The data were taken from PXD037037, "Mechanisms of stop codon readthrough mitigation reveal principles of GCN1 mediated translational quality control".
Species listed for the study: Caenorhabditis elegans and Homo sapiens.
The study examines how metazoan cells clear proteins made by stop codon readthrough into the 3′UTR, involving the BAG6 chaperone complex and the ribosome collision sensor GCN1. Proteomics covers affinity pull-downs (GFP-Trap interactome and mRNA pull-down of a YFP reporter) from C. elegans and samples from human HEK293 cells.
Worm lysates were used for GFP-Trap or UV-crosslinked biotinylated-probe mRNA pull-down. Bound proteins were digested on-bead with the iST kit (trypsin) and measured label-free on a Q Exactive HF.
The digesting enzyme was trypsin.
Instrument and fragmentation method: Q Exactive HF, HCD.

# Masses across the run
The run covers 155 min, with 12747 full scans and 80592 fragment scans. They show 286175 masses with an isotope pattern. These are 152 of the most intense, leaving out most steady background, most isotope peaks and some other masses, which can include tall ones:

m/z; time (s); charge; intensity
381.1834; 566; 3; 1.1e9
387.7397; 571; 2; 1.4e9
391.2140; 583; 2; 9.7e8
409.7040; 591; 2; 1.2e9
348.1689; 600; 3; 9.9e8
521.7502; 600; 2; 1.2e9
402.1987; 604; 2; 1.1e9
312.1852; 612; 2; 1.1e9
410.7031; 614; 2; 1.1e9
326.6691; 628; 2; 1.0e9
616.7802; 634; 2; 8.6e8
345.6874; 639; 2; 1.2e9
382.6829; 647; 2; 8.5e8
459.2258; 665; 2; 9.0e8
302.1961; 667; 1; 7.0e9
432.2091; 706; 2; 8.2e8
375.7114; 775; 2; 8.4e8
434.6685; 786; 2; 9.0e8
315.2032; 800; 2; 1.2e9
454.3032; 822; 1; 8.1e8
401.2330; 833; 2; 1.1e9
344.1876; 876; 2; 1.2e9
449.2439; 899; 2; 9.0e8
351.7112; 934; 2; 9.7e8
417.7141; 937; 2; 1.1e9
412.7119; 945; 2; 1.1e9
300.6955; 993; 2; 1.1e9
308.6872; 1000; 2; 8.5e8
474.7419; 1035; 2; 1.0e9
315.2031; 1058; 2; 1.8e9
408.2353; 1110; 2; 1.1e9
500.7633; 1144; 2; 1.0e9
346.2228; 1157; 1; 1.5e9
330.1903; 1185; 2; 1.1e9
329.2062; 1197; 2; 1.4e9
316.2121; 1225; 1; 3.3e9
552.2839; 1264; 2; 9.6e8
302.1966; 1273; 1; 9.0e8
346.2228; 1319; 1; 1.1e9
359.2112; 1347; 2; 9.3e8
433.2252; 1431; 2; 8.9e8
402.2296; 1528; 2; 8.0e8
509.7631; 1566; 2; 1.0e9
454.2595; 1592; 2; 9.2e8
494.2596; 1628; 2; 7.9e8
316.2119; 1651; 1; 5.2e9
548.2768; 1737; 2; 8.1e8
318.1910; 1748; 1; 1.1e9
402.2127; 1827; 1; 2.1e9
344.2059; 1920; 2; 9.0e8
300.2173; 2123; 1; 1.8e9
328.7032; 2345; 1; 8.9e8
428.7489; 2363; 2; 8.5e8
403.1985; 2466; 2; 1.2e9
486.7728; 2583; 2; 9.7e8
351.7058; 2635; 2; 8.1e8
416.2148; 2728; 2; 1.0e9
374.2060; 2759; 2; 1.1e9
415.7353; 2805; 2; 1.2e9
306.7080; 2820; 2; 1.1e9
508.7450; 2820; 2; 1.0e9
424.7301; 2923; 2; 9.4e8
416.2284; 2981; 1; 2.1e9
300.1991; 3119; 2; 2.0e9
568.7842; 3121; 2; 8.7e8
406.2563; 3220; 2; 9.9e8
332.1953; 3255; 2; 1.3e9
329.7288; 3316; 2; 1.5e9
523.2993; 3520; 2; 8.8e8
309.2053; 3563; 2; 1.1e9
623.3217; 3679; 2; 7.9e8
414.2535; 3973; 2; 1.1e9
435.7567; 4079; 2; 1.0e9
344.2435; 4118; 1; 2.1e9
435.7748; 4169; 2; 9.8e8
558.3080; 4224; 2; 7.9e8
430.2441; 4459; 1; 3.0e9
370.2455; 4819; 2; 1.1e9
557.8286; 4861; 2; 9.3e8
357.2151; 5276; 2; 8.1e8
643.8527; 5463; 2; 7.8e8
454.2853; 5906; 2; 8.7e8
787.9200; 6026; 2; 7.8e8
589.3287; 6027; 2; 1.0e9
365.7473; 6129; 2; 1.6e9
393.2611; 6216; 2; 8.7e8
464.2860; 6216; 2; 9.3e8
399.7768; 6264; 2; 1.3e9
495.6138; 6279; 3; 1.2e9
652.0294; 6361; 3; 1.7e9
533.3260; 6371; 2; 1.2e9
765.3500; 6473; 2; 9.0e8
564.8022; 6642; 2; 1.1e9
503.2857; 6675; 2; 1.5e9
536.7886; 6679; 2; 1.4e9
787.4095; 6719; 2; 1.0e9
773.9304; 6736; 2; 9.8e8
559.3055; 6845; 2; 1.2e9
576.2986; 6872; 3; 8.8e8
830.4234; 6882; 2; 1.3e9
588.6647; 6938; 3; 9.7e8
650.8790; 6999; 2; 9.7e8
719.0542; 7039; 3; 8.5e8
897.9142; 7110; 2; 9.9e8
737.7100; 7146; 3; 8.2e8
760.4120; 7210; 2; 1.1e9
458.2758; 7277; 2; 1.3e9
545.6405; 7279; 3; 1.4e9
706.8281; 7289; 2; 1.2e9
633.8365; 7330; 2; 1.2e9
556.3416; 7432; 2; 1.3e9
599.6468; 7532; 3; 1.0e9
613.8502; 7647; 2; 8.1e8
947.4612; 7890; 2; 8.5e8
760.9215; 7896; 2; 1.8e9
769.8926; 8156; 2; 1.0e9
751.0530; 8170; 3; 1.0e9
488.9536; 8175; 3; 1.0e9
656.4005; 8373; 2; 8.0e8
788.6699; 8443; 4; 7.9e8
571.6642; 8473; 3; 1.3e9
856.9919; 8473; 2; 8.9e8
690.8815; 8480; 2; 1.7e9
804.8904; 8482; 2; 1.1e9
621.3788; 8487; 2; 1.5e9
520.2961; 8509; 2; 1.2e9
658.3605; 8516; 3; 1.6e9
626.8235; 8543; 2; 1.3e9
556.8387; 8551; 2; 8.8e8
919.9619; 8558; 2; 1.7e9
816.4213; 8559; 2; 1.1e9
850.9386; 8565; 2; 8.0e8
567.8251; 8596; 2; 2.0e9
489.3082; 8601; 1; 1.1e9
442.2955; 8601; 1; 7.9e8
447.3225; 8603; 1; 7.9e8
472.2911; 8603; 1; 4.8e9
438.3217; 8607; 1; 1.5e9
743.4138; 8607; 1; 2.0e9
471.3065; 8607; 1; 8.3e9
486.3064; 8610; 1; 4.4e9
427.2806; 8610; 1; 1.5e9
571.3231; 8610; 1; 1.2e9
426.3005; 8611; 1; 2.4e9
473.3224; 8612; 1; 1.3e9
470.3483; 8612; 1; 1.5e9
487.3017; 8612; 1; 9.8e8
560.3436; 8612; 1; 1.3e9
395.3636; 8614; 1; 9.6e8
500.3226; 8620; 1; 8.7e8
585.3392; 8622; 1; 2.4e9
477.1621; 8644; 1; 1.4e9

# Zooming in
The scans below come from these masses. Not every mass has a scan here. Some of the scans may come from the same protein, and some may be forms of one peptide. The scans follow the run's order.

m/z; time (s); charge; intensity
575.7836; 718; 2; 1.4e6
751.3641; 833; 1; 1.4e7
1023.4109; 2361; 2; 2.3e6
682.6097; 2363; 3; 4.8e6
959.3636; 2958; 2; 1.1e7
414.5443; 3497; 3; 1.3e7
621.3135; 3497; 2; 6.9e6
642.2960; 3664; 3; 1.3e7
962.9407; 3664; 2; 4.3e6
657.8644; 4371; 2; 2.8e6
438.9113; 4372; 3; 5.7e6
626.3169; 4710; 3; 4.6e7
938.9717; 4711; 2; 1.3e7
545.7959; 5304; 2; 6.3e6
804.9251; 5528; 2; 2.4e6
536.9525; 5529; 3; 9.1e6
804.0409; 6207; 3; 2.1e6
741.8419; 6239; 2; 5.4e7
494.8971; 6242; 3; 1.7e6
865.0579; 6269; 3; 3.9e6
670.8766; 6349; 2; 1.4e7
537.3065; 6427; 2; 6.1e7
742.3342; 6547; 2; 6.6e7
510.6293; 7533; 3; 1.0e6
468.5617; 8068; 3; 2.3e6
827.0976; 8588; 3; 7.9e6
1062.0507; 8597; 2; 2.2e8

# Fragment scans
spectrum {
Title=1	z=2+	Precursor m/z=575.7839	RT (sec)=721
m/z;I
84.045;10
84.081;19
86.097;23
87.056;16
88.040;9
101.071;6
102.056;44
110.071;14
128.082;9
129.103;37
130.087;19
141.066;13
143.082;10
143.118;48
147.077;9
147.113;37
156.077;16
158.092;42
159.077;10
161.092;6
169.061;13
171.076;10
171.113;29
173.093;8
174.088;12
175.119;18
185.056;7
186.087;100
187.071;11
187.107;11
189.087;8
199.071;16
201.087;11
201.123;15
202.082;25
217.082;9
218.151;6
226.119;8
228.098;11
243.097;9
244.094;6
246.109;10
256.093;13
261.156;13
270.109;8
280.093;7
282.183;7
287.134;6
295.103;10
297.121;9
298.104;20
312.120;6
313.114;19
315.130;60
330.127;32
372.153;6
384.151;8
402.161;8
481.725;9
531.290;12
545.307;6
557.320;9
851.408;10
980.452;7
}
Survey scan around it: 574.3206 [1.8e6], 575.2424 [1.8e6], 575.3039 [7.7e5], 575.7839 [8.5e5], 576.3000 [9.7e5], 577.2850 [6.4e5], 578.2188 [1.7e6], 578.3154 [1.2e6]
Candidates: {"GLESEK(cm)TSNK": "35%", "something else": "65%"}
Annotation:
ion	m/z
imm E-H2O	84.05
imm K-NH3	84.08
imm L/I	86.10
imm N	87.06
imm E	102.06
y1-H2O	129.10
y1-NH3	130.09
a2	143.12
y1	147.11
b2	171.11
y2	261.16
y8-H2O++	481.73
y7	851.41
y8	980.45

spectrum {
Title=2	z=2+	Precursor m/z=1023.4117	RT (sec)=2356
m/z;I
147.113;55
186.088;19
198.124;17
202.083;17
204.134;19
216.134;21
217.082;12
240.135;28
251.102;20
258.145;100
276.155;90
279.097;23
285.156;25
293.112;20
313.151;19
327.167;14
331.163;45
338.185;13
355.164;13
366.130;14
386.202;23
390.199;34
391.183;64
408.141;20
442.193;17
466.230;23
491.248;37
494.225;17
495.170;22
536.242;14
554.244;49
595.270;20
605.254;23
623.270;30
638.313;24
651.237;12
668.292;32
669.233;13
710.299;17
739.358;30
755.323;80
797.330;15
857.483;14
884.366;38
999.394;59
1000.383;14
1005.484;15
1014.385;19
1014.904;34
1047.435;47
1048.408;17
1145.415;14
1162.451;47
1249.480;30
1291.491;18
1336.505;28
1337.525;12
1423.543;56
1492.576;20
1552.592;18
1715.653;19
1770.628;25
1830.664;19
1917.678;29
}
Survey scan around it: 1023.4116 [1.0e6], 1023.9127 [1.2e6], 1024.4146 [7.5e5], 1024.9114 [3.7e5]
Candidates: {"KSDYESSSDYESNYDEK": "98%"}
Annotation:
ion	m/z
y1	147.11
b2-H2O	198.12
int(SN)	202.08
b2	216.13
int(ES)	217.08
int(DY-CO)	251.10
y2-H2O	258.15
y2	276.16
int(DY)	279.10
int(YE)	293.11
b3-H2O	313.15
b3	331.16
int(SDY)	366.13
y3	391.18
int(DYE)	408.14
a4	466.23
b4	494.23
int(SDYE)	495.17
y4-H2O	536.24
y4	554.24
a5	595.27
b5-H2O	605.25
b5	623.27
y5	668.29
b6	710.30
y6	755.32
b7	797.33
b8	884.37
b9	999.39
p-H2O++	1014.39
p-NH3++	1014.90
y8	1047.44
b10-NH3	1145.42
b10	1162.45
y10	1249.48
b11	1291.49
y11	1336.51
y12	1423.54
b13	1492.58
y13	1552.59
y14	1715.65
b15	1770.63
y15	1830.66

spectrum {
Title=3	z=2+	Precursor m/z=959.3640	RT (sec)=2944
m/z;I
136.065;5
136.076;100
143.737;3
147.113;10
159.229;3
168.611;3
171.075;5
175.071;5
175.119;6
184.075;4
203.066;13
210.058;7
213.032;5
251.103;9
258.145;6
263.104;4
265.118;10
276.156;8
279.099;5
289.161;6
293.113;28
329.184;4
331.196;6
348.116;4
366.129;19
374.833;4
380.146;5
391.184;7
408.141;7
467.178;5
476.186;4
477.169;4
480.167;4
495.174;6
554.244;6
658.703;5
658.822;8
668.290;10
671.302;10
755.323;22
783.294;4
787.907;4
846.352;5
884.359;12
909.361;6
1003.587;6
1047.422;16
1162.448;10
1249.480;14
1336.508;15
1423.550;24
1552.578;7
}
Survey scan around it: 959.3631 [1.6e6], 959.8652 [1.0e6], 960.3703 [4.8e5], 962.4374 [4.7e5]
Against scan 2, the neutral mass is about 128.10 Da lighter. The peaks in common include scan 2's y4, y5, y6, y8, y10, y11, y12 and y13. Shifted by that mass: scan 2's b3 to 203.07 (b2 here), b4 to 366.13 (b3 here), b5 to 495.17 (b4 here).
Candidates: {"SDYESSSDYESNYDEK": "99%"}
Annotation:
ion	m/z
imm Y	136.08
y1	147.11
a2	175.07
b2	203.07
int(DY-CO)	251.10
y2-H2O	258.15
int(YE-CO)	265.12
y2	276.16
int(DY)	279.10
int(YE)	293.11
b3-H2O	348.12
b3	366.13
int(YES)	380.15
y3	391.18
int(DYE)	408.14
a4	467.18
b4-H2O	477.17
b4	495.17
y4	554.24
y5	668.29
y6	755.32
y7	884.36
y8	1047.42
y9	1162.45
y10	1249.48
y11	1336.51
y12	1423.55
y13	1552.58

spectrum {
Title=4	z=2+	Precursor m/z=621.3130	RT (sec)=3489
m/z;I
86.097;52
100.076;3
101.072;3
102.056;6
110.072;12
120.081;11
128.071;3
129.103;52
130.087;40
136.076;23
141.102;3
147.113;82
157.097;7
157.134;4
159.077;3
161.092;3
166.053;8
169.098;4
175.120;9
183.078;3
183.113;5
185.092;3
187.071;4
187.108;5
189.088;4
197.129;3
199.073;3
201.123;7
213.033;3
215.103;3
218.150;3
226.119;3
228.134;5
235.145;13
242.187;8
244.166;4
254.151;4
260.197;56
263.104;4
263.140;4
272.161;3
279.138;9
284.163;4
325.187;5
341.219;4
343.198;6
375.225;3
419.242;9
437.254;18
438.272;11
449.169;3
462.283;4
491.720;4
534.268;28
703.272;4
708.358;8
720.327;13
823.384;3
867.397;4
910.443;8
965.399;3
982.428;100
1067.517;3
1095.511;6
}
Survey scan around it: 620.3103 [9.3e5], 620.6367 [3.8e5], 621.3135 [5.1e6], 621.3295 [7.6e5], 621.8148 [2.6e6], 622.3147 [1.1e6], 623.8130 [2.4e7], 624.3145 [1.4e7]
Candidates: {"YVRN(deam)GEFDIK": "99%"}
Annotation:
ion	m/z
imm L/I	86.10
imm E	102.06
imm F	120.08
y1-H2O	129.10
y1-NH3	130.09
imm Y	136.08
y1	147.11
int(GE-CO)	159.08
int(GE)	187.07
a2	235.15
y2-H2O	242.19
y2	260.20
int(FD)	263.10
b2	263.14
y3	375.23
b3	419.24
int(N(deam)GEF)	449.17
b8++	491.72
b4	534.27
y6	708.36
b6	720.33
y7	823.38
b7	867.40
b8-NH3	965.40
b8	982.43
a9	1067.52
b9	1095.51

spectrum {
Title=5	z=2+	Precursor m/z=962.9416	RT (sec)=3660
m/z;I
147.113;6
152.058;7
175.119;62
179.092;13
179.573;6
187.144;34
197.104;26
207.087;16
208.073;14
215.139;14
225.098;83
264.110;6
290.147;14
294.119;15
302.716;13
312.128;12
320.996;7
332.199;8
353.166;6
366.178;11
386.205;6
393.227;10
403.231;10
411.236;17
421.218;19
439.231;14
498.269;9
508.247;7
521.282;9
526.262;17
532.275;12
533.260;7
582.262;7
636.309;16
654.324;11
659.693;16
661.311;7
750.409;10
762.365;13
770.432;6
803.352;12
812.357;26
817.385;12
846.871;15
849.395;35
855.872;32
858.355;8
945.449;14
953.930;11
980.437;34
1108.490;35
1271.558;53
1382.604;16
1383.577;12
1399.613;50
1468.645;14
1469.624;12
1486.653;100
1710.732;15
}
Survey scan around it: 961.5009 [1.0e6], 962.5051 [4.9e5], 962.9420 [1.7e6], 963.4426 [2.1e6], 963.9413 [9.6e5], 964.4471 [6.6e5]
Candidates: {"TISHSQYQMSTEEIDR": "99%"}
Annotation:
ion	m/z
y1	175.12
a2	187.14
int(SH-CO)	197.10
int(SH-H2O)	207.09
b2	215.14
int(SH)	225.10
y2	290.15
int(SHS-H2O)	294.12
int(SHS)	312.13
y3-NH3	386.21
y3	403.23
a4	411.24
b4-H2O	421.22
b4	439.23
a5	498.27
b5-H2O	508.25
b5	526.26
y4	532.28
b10++	582.26
b6-H2O	636.31
b6	654.32
y5	661.31
y6	762.37
y13-H2O++	803.35
y13++	812.36
b7	817.39
y14-H2O++	846.87
y7	849.40
y14++	855.87
b8	945.45
p-H2O++	953.93
y8	980.44
y9	1108.49
y10	1271.56
y11-NH3	1382.60
y11	1399.61
y12-H2O	1468.65
y12-NH3	1469.62
y12	1486.65
y14	1710.73

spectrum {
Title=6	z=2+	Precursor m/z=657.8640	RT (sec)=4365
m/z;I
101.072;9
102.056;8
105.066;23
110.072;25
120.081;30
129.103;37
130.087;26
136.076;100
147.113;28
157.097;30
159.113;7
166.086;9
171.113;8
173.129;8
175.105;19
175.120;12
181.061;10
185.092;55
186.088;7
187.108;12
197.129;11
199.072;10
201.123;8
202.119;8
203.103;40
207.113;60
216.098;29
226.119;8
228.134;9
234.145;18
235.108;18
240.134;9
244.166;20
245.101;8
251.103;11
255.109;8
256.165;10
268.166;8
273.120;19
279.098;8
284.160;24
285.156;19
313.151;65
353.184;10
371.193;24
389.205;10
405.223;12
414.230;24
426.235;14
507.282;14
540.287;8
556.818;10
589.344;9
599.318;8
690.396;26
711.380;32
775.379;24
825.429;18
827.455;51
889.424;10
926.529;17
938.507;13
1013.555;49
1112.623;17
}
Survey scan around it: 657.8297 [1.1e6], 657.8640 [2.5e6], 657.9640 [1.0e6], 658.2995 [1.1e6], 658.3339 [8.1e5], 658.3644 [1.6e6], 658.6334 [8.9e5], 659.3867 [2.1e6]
Candidates: {"TTVSVHTRPVAF": "99%"}
Annotation:
ion	m/z
imm H	110.07
imm F	120.08
y1	166.09
b2-H2O	185.09
b2	203.10
int(PVA)	268.17
b3-H2O	284.16
b4-H2O	371.19
b4	389.21
y7-H2O++	405.22
y7++	414.23
y9++	507.28
y10++	556.82
y5	589.34
y6	690.40
y7	827.46
y8	926.53
y9	1013.56
y10	1112.62

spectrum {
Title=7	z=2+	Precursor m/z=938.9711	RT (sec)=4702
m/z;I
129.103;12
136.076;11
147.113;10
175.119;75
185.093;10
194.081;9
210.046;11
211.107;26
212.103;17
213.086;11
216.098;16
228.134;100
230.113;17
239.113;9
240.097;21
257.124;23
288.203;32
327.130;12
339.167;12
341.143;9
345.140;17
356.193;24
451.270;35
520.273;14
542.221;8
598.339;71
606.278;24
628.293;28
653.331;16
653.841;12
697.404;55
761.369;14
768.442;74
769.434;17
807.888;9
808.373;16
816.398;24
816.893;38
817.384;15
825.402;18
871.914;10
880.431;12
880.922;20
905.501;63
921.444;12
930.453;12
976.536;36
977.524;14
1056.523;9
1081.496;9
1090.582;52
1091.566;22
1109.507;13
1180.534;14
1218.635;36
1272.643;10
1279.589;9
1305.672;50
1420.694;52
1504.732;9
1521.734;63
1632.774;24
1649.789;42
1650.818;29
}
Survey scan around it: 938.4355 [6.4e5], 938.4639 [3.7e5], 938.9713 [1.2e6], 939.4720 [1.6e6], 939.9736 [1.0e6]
Candidates: {"VQQTDSQNAHAVFYLR": "99%"}
Annotation:
ion	m/z
imm Y	136.08
y1	175.12
b2-NH3	211.11
int(QT-H2O)	212.10
int(SQ)	216.10
b2	228.13
int(QT)	230.11
int(QQ)	257.12
y2	288.20
int(QTD-H2O)	327.13
b3-NH3	339.17
int(QTD)	345.14
b3	356.19
y3	451.27
y4	598.34
y11++	653.33
y5	697.40
y13++	761.37
y6	768.44
y14-H2O++	816.40
y14-NH3++	816.89
y14++	825.40
y15-H2O++	880.43
y15-NH3++	880.92
y7	905.50
p-NH3++	930.45
y8	976.54
a10	1081.50
y9	1090.58
b10	1109.51
b11	1180.53
y10	1218.64
b12	1279.59
y11	1305.67
y12	1420.69
y13-NH3	1504.73
y13	1521.73
y14-NH3	1632.77
y14	1649.79

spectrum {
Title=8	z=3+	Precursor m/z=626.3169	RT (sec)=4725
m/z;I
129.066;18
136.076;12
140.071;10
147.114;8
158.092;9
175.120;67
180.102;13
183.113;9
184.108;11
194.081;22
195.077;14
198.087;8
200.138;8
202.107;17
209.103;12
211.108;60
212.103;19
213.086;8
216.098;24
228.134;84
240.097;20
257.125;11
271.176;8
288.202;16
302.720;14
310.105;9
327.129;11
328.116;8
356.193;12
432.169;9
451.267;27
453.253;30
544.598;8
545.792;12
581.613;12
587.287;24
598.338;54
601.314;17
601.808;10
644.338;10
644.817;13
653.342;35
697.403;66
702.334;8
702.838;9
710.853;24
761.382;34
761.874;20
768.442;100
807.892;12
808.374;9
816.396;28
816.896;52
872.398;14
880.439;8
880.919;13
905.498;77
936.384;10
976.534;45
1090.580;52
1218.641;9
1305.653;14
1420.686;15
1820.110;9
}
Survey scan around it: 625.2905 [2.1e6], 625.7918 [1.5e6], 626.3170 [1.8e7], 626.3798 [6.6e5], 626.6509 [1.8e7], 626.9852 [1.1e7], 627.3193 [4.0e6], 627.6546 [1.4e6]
The same neutral mass as scan 7, at another charge and at about the same time. Recurring here: scan 7's y7, y8, y9, y10, y11, y11++, y12 and y13++.
Candidates: {"VQQTDSQNAHAVFYLR": "99%"}
Annotation:
ion	m/z
imm Y	136.08
y1-NH3	158.09
y1	175.12
int(SQ-H2O)	198.09
a2	200.14
int(AH)	209.10
b2-NH3	211.11
int(SQ)	216.10
b2	228.13
int(QQ)	257.13
y2-NH3	271.18
y2	288.20
b3	356.19
int(QTDS)	432.17
y3	451.27
y7++	453.25
y9++	545.79
y4	598.34
y10-NH3++	601.31
y11-H2O++	644.34
y11-NH3++	644.82
y11++	653.34
y5	697.40
y12-NH3++	702.33
y12-NH3++ isotope	702.84
y12++	710.85
y13++	761.38
y6	768.44
y14-H2O++	816.40
y14-NH3++	816.90
y15-H2O++	880.44
y15-NH3++	880.92
y7	905.50
y8	976.53
y9	1090.58
y10	1218.64
y11	1305.65
y12	1420.69

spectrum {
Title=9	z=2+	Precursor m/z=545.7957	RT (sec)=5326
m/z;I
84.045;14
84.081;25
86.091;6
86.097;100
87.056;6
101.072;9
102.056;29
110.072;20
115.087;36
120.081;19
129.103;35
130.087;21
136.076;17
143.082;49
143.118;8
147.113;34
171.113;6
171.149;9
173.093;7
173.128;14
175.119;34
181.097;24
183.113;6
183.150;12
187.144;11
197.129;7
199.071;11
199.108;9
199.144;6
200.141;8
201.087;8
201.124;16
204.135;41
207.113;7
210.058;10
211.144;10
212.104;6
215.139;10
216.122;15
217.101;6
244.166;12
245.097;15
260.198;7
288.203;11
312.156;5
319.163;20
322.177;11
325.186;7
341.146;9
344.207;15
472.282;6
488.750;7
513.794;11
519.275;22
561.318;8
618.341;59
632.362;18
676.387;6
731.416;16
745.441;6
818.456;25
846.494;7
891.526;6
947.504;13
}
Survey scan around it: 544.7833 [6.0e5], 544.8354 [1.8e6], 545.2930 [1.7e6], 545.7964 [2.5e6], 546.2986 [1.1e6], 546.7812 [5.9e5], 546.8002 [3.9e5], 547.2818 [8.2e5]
Candidates: {"M(ox)PTILSIN(deam)GK": "95%"}
Annotation:
ion	m/z
imm K-NH3	84.08
imm L/I	86.10
y1-H2O	129.10
y1-NH3	130.09
y1	147.11
b2-CH4SO	181.10
y2	204.14
a2	217.10
b2	245.10
y3	319.16
y9++	472.28
p-CH4SO++	513.79
y5	519.28
y6	632.36
y7	745.44
y8	846.49

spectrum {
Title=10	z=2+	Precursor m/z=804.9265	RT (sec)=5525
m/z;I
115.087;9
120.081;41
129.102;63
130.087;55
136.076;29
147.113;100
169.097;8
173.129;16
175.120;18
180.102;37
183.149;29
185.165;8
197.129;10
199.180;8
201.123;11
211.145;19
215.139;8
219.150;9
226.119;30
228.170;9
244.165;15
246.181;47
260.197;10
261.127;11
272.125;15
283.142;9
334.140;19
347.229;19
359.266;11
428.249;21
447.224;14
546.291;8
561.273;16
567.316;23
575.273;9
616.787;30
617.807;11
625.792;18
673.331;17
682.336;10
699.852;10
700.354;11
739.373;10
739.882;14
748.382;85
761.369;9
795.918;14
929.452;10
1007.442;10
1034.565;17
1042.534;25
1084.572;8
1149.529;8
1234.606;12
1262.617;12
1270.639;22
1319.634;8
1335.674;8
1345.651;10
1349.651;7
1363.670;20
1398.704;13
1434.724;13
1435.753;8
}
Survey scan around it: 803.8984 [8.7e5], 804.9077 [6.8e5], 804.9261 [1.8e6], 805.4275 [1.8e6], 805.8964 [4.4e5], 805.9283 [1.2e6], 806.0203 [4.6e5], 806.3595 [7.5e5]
Candidates: {"LPQGEVRFDGYTVK": "99%"}
Annotation:
ion	m/z
imm F	120.08
y1-H2O	129.10
y1-NH3	130.09
imm Y	136.08
y1	147.11
int(TV-CO)	173.13
a2	183.15
int(TV)	201.12
b2	211.15
int(PQ)	226.12
y2-H2O	228.17
y2	246.18
int(PQG)	283.14
y3	347.23
y5	567.32
b12-H2O++	673.33
y6	682.34
y12++	699.85
y12++ isotope	700.35
y13-H2O++	739.37
y13++	748.38
p-H2O++	795.92
b9	1042.53
y9	1084.57
b11	1262.62
y11	1270.64
a12	1335.67
b12-H2O	1345.65
b12	1363.67
y12	1398.70

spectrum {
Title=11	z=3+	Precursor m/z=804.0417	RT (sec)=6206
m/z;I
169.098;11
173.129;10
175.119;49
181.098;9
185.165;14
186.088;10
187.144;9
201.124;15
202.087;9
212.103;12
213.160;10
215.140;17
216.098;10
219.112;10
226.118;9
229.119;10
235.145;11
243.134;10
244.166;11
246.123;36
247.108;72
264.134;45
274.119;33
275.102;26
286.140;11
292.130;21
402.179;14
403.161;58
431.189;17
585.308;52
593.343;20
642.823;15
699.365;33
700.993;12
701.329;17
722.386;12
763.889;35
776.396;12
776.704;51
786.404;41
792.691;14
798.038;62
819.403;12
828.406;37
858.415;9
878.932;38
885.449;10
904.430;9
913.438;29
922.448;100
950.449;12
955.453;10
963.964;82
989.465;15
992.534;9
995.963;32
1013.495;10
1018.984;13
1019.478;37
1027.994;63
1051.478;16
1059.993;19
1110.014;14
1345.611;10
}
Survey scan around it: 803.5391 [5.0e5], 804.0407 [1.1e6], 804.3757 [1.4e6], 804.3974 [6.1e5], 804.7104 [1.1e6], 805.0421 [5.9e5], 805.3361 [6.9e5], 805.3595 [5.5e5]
Candidates: {"QYQM(ox)STEEIDRQYETFGLR": "99%"}
Annotation:
ion	m/z
y1	175.12
int(ID-CO)	201.12
int(EI-CO)	215.14
int(ID)	229.12
int(EI)	243.13
a2	264.13
b2-H2O	274.12
b2-NH3	275.10
b2	292.13
b3-H2O	402.18
b3-NH3	403.16
y9++	585.31
y5	593.34
y10++	642.82
y11++	699.37
y6	722.39
y12++	763.89
p-H2O+++	798.04
y13-H2O++	819.40
y13++	828.41
y14++	878.93
y7	885.45
y15-H2O++	913.44
y15++	922.45
y16-CH4SO++	963.96
y16++	995.96
y17-CH4SO++	1027.99
y17-NH3++	1051.48
y17++	1059.99

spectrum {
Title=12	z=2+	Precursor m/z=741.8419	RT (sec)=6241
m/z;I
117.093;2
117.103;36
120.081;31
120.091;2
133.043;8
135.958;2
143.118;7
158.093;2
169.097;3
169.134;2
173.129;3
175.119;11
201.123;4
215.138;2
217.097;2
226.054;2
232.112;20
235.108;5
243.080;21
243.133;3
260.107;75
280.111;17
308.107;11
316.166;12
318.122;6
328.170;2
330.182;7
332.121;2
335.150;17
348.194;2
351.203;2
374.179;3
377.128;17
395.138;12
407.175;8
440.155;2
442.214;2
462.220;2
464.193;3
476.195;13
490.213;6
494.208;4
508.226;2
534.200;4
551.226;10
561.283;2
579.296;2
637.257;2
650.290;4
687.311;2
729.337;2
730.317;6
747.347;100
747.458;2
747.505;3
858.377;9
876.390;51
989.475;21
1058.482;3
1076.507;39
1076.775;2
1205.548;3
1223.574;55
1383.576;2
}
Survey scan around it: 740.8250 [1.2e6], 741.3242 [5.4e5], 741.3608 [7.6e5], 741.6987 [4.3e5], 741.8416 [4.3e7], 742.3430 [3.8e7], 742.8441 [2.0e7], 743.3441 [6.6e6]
Candidates: {"VC(cam)FSIEPVSEC(cam)R": "99%"}
Annotation:
ion	m/z
imm F	120.08
imm C(cam)	133.04
y1-NH3	158.09
int(SI-CO)	173.13
y1	175.12
int(SI)	201.12
int(IE-CO)	215.14
int(FS-H2O)	217.10
a2	232.11
int(FS)	235.11
int(IE)	243.13
b2	260.11
int(C(cam)F-CO)	280.11
int(C(cam)F)	308.11
y2-NH3	318.12
int(FSI-H2O)	330.18
y2	335.15
int(FSI)	348.19
y6++	374.18
int(C(cam)FS-H2O)	377.13
int(C(cam)FS)	395.14
b3	407.18
y3	464.19
b4-H2O	476.20
b4	494.21
int(C(cam)FSI)	508.23
y4-NH3	534.20
y4	551.23
y5	650.29
y6-H2O	729.34
y6-NH3	730.32
y6	747.35
y7-H2O	858.38
y7	876.39
y8	989.48
y9	1076.51
y10	1223.57

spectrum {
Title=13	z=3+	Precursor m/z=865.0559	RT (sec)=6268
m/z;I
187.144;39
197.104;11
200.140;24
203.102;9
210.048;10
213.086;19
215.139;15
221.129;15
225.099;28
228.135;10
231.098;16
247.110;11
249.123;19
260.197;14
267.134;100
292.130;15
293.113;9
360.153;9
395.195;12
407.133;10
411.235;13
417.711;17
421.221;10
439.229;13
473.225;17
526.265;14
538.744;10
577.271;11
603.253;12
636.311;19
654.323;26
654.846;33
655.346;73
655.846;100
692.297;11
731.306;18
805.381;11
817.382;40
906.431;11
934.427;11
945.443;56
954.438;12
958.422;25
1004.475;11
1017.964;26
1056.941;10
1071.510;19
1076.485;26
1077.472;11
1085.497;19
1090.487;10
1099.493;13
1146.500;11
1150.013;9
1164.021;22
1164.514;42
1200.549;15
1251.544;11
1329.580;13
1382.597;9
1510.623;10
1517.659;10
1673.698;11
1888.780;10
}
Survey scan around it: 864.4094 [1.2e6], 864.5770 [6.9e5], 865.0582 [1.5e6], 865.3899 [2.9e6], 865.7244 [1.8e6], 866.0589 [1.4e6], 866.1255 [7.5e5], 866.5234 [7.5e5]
Compared with scan 5, the neutral mass is about 668.28 Da heavier. Shared peaks include that scan's b2, b4, b5, b6, b7 and b8. Shifted by that mass: that scan's y2 to 958.42 (y7 here), y3 to 1071.51 (y8 here), y4 to 1200.55 (y9 here), y5 to 1329.58 (y10 here), y7 to 1517.66 (y12 here).
Candidates: {"TISHSQYQMSTEEIDRQYETF": "99%"}
Annotation:
ion	m/z
a2	187.14
int(SH-CO)	197.10
int(TE-CO)	203.10
int(TE-H2O)	213.09
b2	215.14
int(SH)	225.10
int(TE)	231.10
y2-H2O	249.12
y2	267.13
int(QY)	292.13
int(YE)	293.11
a4	411.24
b4-H2O	421.22
b4	439.23
b8++	473.23
b5	526.27
b9++	538.74
int(RQYE)	577.27
b6-H2O	636.31
b6	654.32
b7	817.38
b8	945.44
y7	958.42
b17++	1017.96
y8	1071.51
b9	1076.49
b18-H2O++	1090.49
b18++	1099.49
y18++	1146.50
b19++	1164.02
b19++ isotope	1164.51
y9	1200.55
y10	1329.58
y12	1517.66

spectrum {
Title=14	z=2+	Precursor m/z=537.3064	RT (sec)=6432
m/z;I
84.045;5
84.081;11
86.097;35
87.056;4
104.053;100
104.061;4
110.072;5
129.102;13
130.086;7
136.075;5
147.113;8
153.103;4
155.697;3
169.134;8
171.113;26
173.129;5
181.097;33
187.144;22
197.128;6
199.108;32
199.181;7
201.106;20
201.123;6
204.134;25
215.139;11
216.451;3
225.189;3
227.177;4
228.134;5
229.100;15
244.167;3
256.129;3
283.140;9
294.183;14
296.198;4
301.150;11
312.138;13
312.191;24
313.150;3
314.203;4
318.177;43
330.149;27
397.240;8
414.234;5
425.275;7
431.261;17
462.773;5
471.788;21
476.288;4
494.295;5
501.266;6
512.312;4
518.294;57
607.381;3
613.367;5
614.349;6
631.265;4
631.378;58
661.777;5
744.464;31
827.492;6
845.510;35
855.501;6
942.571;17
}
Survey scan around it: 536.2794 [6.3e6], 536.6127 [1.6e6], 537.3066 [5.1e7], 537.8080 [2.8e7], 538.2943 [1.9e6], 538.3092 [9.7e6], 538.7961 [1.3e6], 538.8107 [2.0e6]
Candidates: {"MPTILSINGK": "99%"}
Annotation:
ion	m/z
imm K-NH3	84.08
imm L/I	86.10
imm N	87.06
imm M	104.05
y1-H2O	129.10
y1-NH3	130.09
y1	147.11
int(PT-CO)	171.11
int(LS-CO)	173.13
int(PT-H2O)	181.10
int(TI-CO)	187.14
int(TI-H2O)	197.13
int(PT)	199.11
int(IL-CO)	199.18
a2	201.11
int(LS)	201.12
y2	204.13
int(TI)	215.14
int(IL)	227.18
int(IN)	228.13
b2	229.10
int(PTI-H2O)	294.18
y3-NH3	301.15
b3-H2O	312.14
int(PTI)	312.19
y3	318.18
b3	330.15
y4-NH3	414.23
int(PTIL)	425.28
y4	431.26
y9++	471.79
y5-NH3	501.27
int(PTILS)	512.31
y5	518.29
y6-H2O	613.37
y6-NH3	614.35
y6	631.38
y7	744.46
y8-H2O	827.49
y8	845.51
y9	942.57

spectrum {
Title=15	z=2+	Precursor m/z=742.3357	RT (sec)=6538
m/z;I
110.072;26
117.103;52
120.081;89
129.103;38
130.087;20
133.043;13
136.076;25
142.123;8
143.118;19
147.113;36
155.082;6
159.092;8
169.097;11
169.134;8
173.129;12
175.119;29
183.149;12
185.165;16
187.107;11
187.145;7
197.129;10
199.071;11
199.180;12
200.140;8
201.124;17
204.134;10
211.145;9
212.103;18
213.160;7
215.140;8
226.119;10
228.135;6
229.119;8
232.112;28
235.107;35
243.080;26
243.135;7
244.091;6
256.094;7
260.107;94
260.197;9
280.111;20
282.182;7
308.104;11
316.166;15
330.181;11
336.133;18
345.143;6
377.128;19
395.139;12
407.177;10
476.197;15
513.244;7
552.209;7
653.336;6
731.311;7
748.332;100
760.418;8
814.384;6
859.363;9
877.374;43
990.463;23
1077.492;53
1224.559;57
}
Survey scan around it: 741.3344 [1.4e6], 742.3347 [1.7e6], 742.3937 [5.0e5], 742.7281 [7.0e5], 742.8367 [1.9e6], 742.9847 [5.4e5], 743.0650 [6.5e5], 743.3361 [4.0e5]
Candidates: unidentified

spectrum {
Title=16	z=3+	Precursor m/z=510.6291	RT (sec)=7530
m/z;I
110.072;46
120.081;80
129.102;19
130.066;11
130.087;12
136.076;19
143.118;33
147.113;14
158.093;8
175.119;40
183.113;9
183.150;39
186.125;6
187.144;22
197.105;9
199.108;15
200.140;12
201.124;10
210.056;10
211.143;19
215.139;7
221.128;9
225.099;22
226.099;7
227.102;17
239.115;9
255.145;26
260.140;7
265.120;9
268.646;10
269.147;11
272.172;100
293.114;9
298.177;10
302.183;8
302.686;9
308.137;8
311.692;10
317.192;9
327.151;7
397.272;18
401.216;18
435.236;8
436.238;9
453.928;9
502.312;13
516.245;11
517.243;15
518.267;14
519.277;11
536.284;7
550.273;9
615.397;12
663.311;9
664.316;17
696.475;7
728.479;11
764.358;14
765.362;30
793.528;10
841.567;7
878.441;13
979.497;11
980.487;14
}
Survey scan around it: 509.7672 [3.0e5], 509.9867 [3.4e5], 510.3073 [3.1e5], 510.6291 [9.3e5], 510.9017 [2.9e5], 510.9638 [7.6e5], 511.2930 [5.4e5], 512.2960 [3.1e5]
Candidates: {"GIPEYELLIK(cam)AAR": "40%", "something else": "60%"}
Annotation:
ion	m/z
imm Y	136.08
a2	143.12
y1-NH3	158.09
y1	175.12
y3	317.19
y11+++	453.93
y4	502.31
y5	615.40
y6	728.48
y7	841.57

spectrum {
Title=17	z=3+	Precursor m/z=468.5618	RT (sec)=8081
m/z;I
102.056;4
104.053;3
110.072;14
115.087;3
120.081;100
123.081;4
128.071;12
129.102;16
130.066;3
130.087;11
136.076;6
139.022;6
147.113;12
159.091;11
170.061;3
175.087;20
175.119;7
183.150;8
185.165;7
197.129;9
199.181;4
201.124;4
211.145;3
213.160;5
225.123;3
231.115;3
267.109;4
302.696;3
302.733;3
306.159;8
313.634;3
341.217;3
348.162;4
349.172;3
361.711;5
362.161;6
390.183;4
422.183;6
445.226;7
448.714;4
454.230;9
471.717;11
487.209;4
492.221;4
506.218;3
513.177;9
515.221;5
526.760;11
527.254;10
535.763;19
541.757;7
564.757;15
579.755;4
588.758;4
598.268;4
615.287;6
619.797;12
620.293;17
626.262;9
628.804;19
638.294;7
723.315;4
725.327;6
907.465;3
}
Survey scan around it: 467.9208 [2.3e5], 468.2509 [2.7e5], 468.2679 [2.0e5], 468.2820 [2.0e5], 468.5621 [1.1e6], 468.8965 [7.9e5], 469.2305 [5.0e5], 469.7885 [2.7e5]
Candidates: {"FWYPVIEQGVK with a calcium ion in place of two protons (+37.947 Da) (unlocalised)": "25%", "something else": "75%"}
Annotation:
ion	m/z
imm F	120.08
y1-H2O	129.10
y1-NH3	130.09
imm Y	136.08
y1	147.11
imm W	159.09
int(VI-CO)	185.17
int(PV)	197.13
int(VI)	213.16
a2	306.16
y8-H2O++	445.23
y8++	454.23
y9-H2O++	526.76
y9-NH3++	527.25
y9++	535.76
y10-H2O++	619.80
y10-NH3++	620.29
y10++	628.80
y8	907.47

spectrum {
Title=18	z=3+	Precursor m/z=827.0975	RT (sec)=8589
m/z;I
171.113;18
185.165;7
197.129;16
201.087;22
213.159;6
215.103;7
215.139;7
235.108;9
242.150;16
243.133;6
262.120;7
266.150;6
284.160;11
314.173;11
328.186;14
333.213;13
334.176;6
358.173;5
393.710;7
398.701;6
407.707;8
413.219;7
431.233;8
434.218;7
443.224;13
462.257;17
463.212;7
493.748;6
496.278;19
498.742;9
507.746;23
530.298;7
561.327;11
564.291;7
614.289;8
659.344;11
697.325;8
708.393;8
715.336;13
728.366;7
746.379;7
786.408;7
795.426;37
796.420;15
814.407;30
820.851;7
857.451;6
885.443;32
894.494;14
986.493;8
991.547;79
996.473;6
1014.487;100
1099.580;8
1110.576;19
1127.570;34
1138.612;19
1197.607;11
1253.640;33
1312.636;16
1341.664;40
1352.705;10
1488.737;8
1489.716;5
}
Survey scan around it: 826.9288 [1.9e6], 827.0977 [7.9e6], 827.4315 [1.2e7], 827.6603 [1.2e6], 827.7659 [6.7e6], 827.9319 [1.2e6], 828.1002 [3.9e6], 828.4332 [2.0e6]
Candidates: {"EAREQTVAELVDFPVSFVESVK": "99%"}
Annotation:
ion	m/z
int(VA)	171.11
int(LV-CO)	185.17
int(PV)	197.13
b2	201.09
int(LV)	213.16
int(VD)	215.10
int(EL-CO)	215.14
b4-NH3++	235.11
int(EL)	243.13
int(PVS-H2O)	266.15
int(PVS)	284.16
int(AEL)	314.17
int(LVD)	328.19
y3	333.21
int(VSF)	334.18
b6++	358.17
b7-H2O++	398.70
b7++	407.71
b8-H2O++	434.22
b8++	443.22
y4	462.26
y9++	496.28
b9-H2O++	498.74
b9++	507.75
int(PVSFV)	530.30
y5	561.33
b10++	564.29
b5	614.29
int(PVSFVE)	659.34
b6-H2O	697.33
y6	708.39
b6	715.34
a7	786.41
y7	795.43
b7	814.41
a8	857.45
b8	885.44
y8	894.49
a9	986.49
y9	991.55
b9-H2O	996.47
b9	1014.49
a10	1099.58
b10	1127.57
y10	1138.61
y11	1253.64
b12	1341.66
y12	1352.71
b13	1488.74

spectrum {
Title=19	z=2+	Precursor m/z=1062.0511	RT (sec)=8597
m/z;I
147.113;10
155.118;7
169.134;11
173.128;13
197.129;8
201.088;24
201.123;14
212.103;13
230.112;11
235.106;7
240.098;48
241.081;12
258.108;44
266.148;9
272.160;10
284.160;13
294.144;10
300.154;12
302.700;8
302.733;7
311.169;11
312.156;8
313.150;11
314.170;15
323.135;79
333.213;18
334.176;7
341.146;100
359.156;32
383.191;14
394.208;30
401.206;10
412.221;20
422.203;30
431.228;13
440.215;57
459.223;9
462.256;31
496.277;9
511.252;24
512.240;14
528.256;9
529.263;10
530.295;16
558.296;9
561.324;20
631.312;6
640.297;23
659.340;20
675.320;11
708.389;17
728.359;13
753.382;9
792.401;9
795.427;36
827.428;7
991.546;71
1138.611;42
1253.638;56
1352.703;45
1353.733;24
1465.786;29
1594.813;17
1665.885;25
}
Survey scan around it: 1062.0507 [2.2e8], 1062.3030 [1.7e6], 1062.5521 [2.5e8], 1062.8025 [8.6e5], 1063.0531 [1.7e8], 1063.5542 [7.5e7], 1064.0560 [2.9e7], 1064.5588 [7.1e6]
Compared with scan 18, this peptide measures about 356.18 Da lighter. Recurring here: that scan's y5, y6, y7, y9, y9++, y10, y11 and y12. Shifted by that mass: scan 18's b5 to 258.11 (b2 here), b6 to 359.16 (b3 here), b8 to 529.26 (b5 here).
Candidates: {"EQTVAELVDFPVSFVESVK": "99%"}
Annotation:
ion	m/z
y1	147.11
int(PV-CO)	169.13
int(TV-CO)	173.13
int(PV)	197.13
int(AE)	201.09
int(TV)	201.12
a2	230.11
int(SF)	235.11
b2-H2O	240.10
b2-NH3	241.08
b2	258.11
int(PVS-H2O)	266.15
int(TVA)	272.16
int(PVS)	284.16
int(VAE)	300.15
int(AEL)	314.17
y3	333.21
int(VSF)	334.18
b3-H2O	341.15
b3	359.16
int(FPVS)	431.23
b4-H2O	440.22
int(VDFP)	459.22
y4	462.26
y9++	496.28
b5-H2O	511.25
b5-NH3	512.24
b5	529.26
int(PVSFV)	530.30
y5	561.32
b6-H2O	640.30
int(PVSFVE)	659.34
y6	708.39
b7-H2O	753.38
y7	795.43
y9	991.55
y10	1138.61
y11	1253.64
y12	1352.70
y13	1465.79
y15	1665.89

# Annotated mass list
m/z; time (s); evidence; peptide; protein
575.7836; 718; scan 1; GLESEK(cm)TSNK (only a guess); vit-5 (or a close relative), if the peptide is right
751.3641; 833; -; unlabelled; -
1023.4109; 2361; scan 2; KSDYESSSDYESNYDEK; vit-5 (or a close relative)
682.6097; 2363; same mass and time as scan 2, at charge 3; KSDYESSSDYESNYDEK; vit-5 (or a close relative)
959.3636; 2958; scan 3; SDYESSSDYESNYDEK; vit-5 (or a close relative)
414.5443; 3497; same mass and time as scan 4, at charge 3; YVRN(deam)GEFDIK; vit-5 (or a close relative)
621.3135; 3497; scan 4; YVRN(deam)GEFDIK; vit-5 (or a close relative)
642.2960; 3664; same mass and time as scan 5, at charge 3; TISHSQYQMSTEEIDR; vit-5 (or a close relative)
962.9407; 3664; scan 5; TISHSQYQMSTEEIDR; vit-5 (or a close relative)
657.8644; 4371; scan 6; TTVSVHTRPVAF; vit-5 (or a close relative)
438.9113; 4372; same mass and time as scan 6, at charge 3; TTVSVHTRPVAF; vit-5 (or a close relative)
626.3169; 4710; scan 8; VQQTDSQNAHAVFYLR; vit-5 (or a close relative)
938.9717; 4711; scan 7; VQQTDSQNAHAVFYLR; vit-5 (or a close relative)
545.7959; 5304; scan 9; M(ox)PTILSIN(deam)GK; vit-5 (or a close relative)
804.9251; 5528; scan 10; LPQGEVRFDGYTVK; vit-5
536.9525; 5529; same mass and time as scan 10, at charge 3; LPQGEVRFDGYTVK; vit-5
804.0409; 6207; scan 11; QYQM(ox)STEEIDRQYETFGLR; vit-5 (or a close relative)
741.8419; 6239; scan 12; VC(cam)FSIEPVSEC(cam)R; vit-5 (or a close relative)
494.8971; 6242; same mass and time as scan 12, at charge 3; VC(cam)FSIEPVSEC(cam)R; vit-5 (or a close relative)
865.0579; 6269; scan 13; TISHSQYQMSTEEIDRQYETF; vit-5 (or a close relative)
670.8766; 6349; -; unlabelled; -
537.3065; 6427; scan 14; MPTILSINGK; vit-5 (or a close relative)
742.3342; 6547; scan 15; unlabelled; -
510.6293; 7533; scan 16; GIPEYELLIK(cam)AAR (only a guess); vit-5 (or a close relative), if the peptide is right
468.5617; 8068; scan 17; FWYPVIEQGVK with a calcium ion in place of two protons (+37.947 Da); the site is not settled (only a guess); vit-5 (or a close relative), if the peptide is right
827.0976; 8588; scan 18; EAREQTVAELVDFPVSFVESVK; vit-5
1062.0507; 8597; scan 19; EQTVAELVDFPVSFVESVK; vit-5

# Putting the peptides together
- Scans 2, 3, 4, 5, 6, 7, 8, 9, 10, 11, 12, 13, 14, 18 and 19: 13 peptides of Vitellogenin-5 (vit-5, P06125). These scans cover residues 757-772, 795-804, 845-854, 932-943, 961-984, 1409-1422, 1497-1513, 1532-1543 and 1574-1595 of its 1603 residues. 10 of the peptides could also come from a close relative. Scans 1, 16 and 17 may belong here too.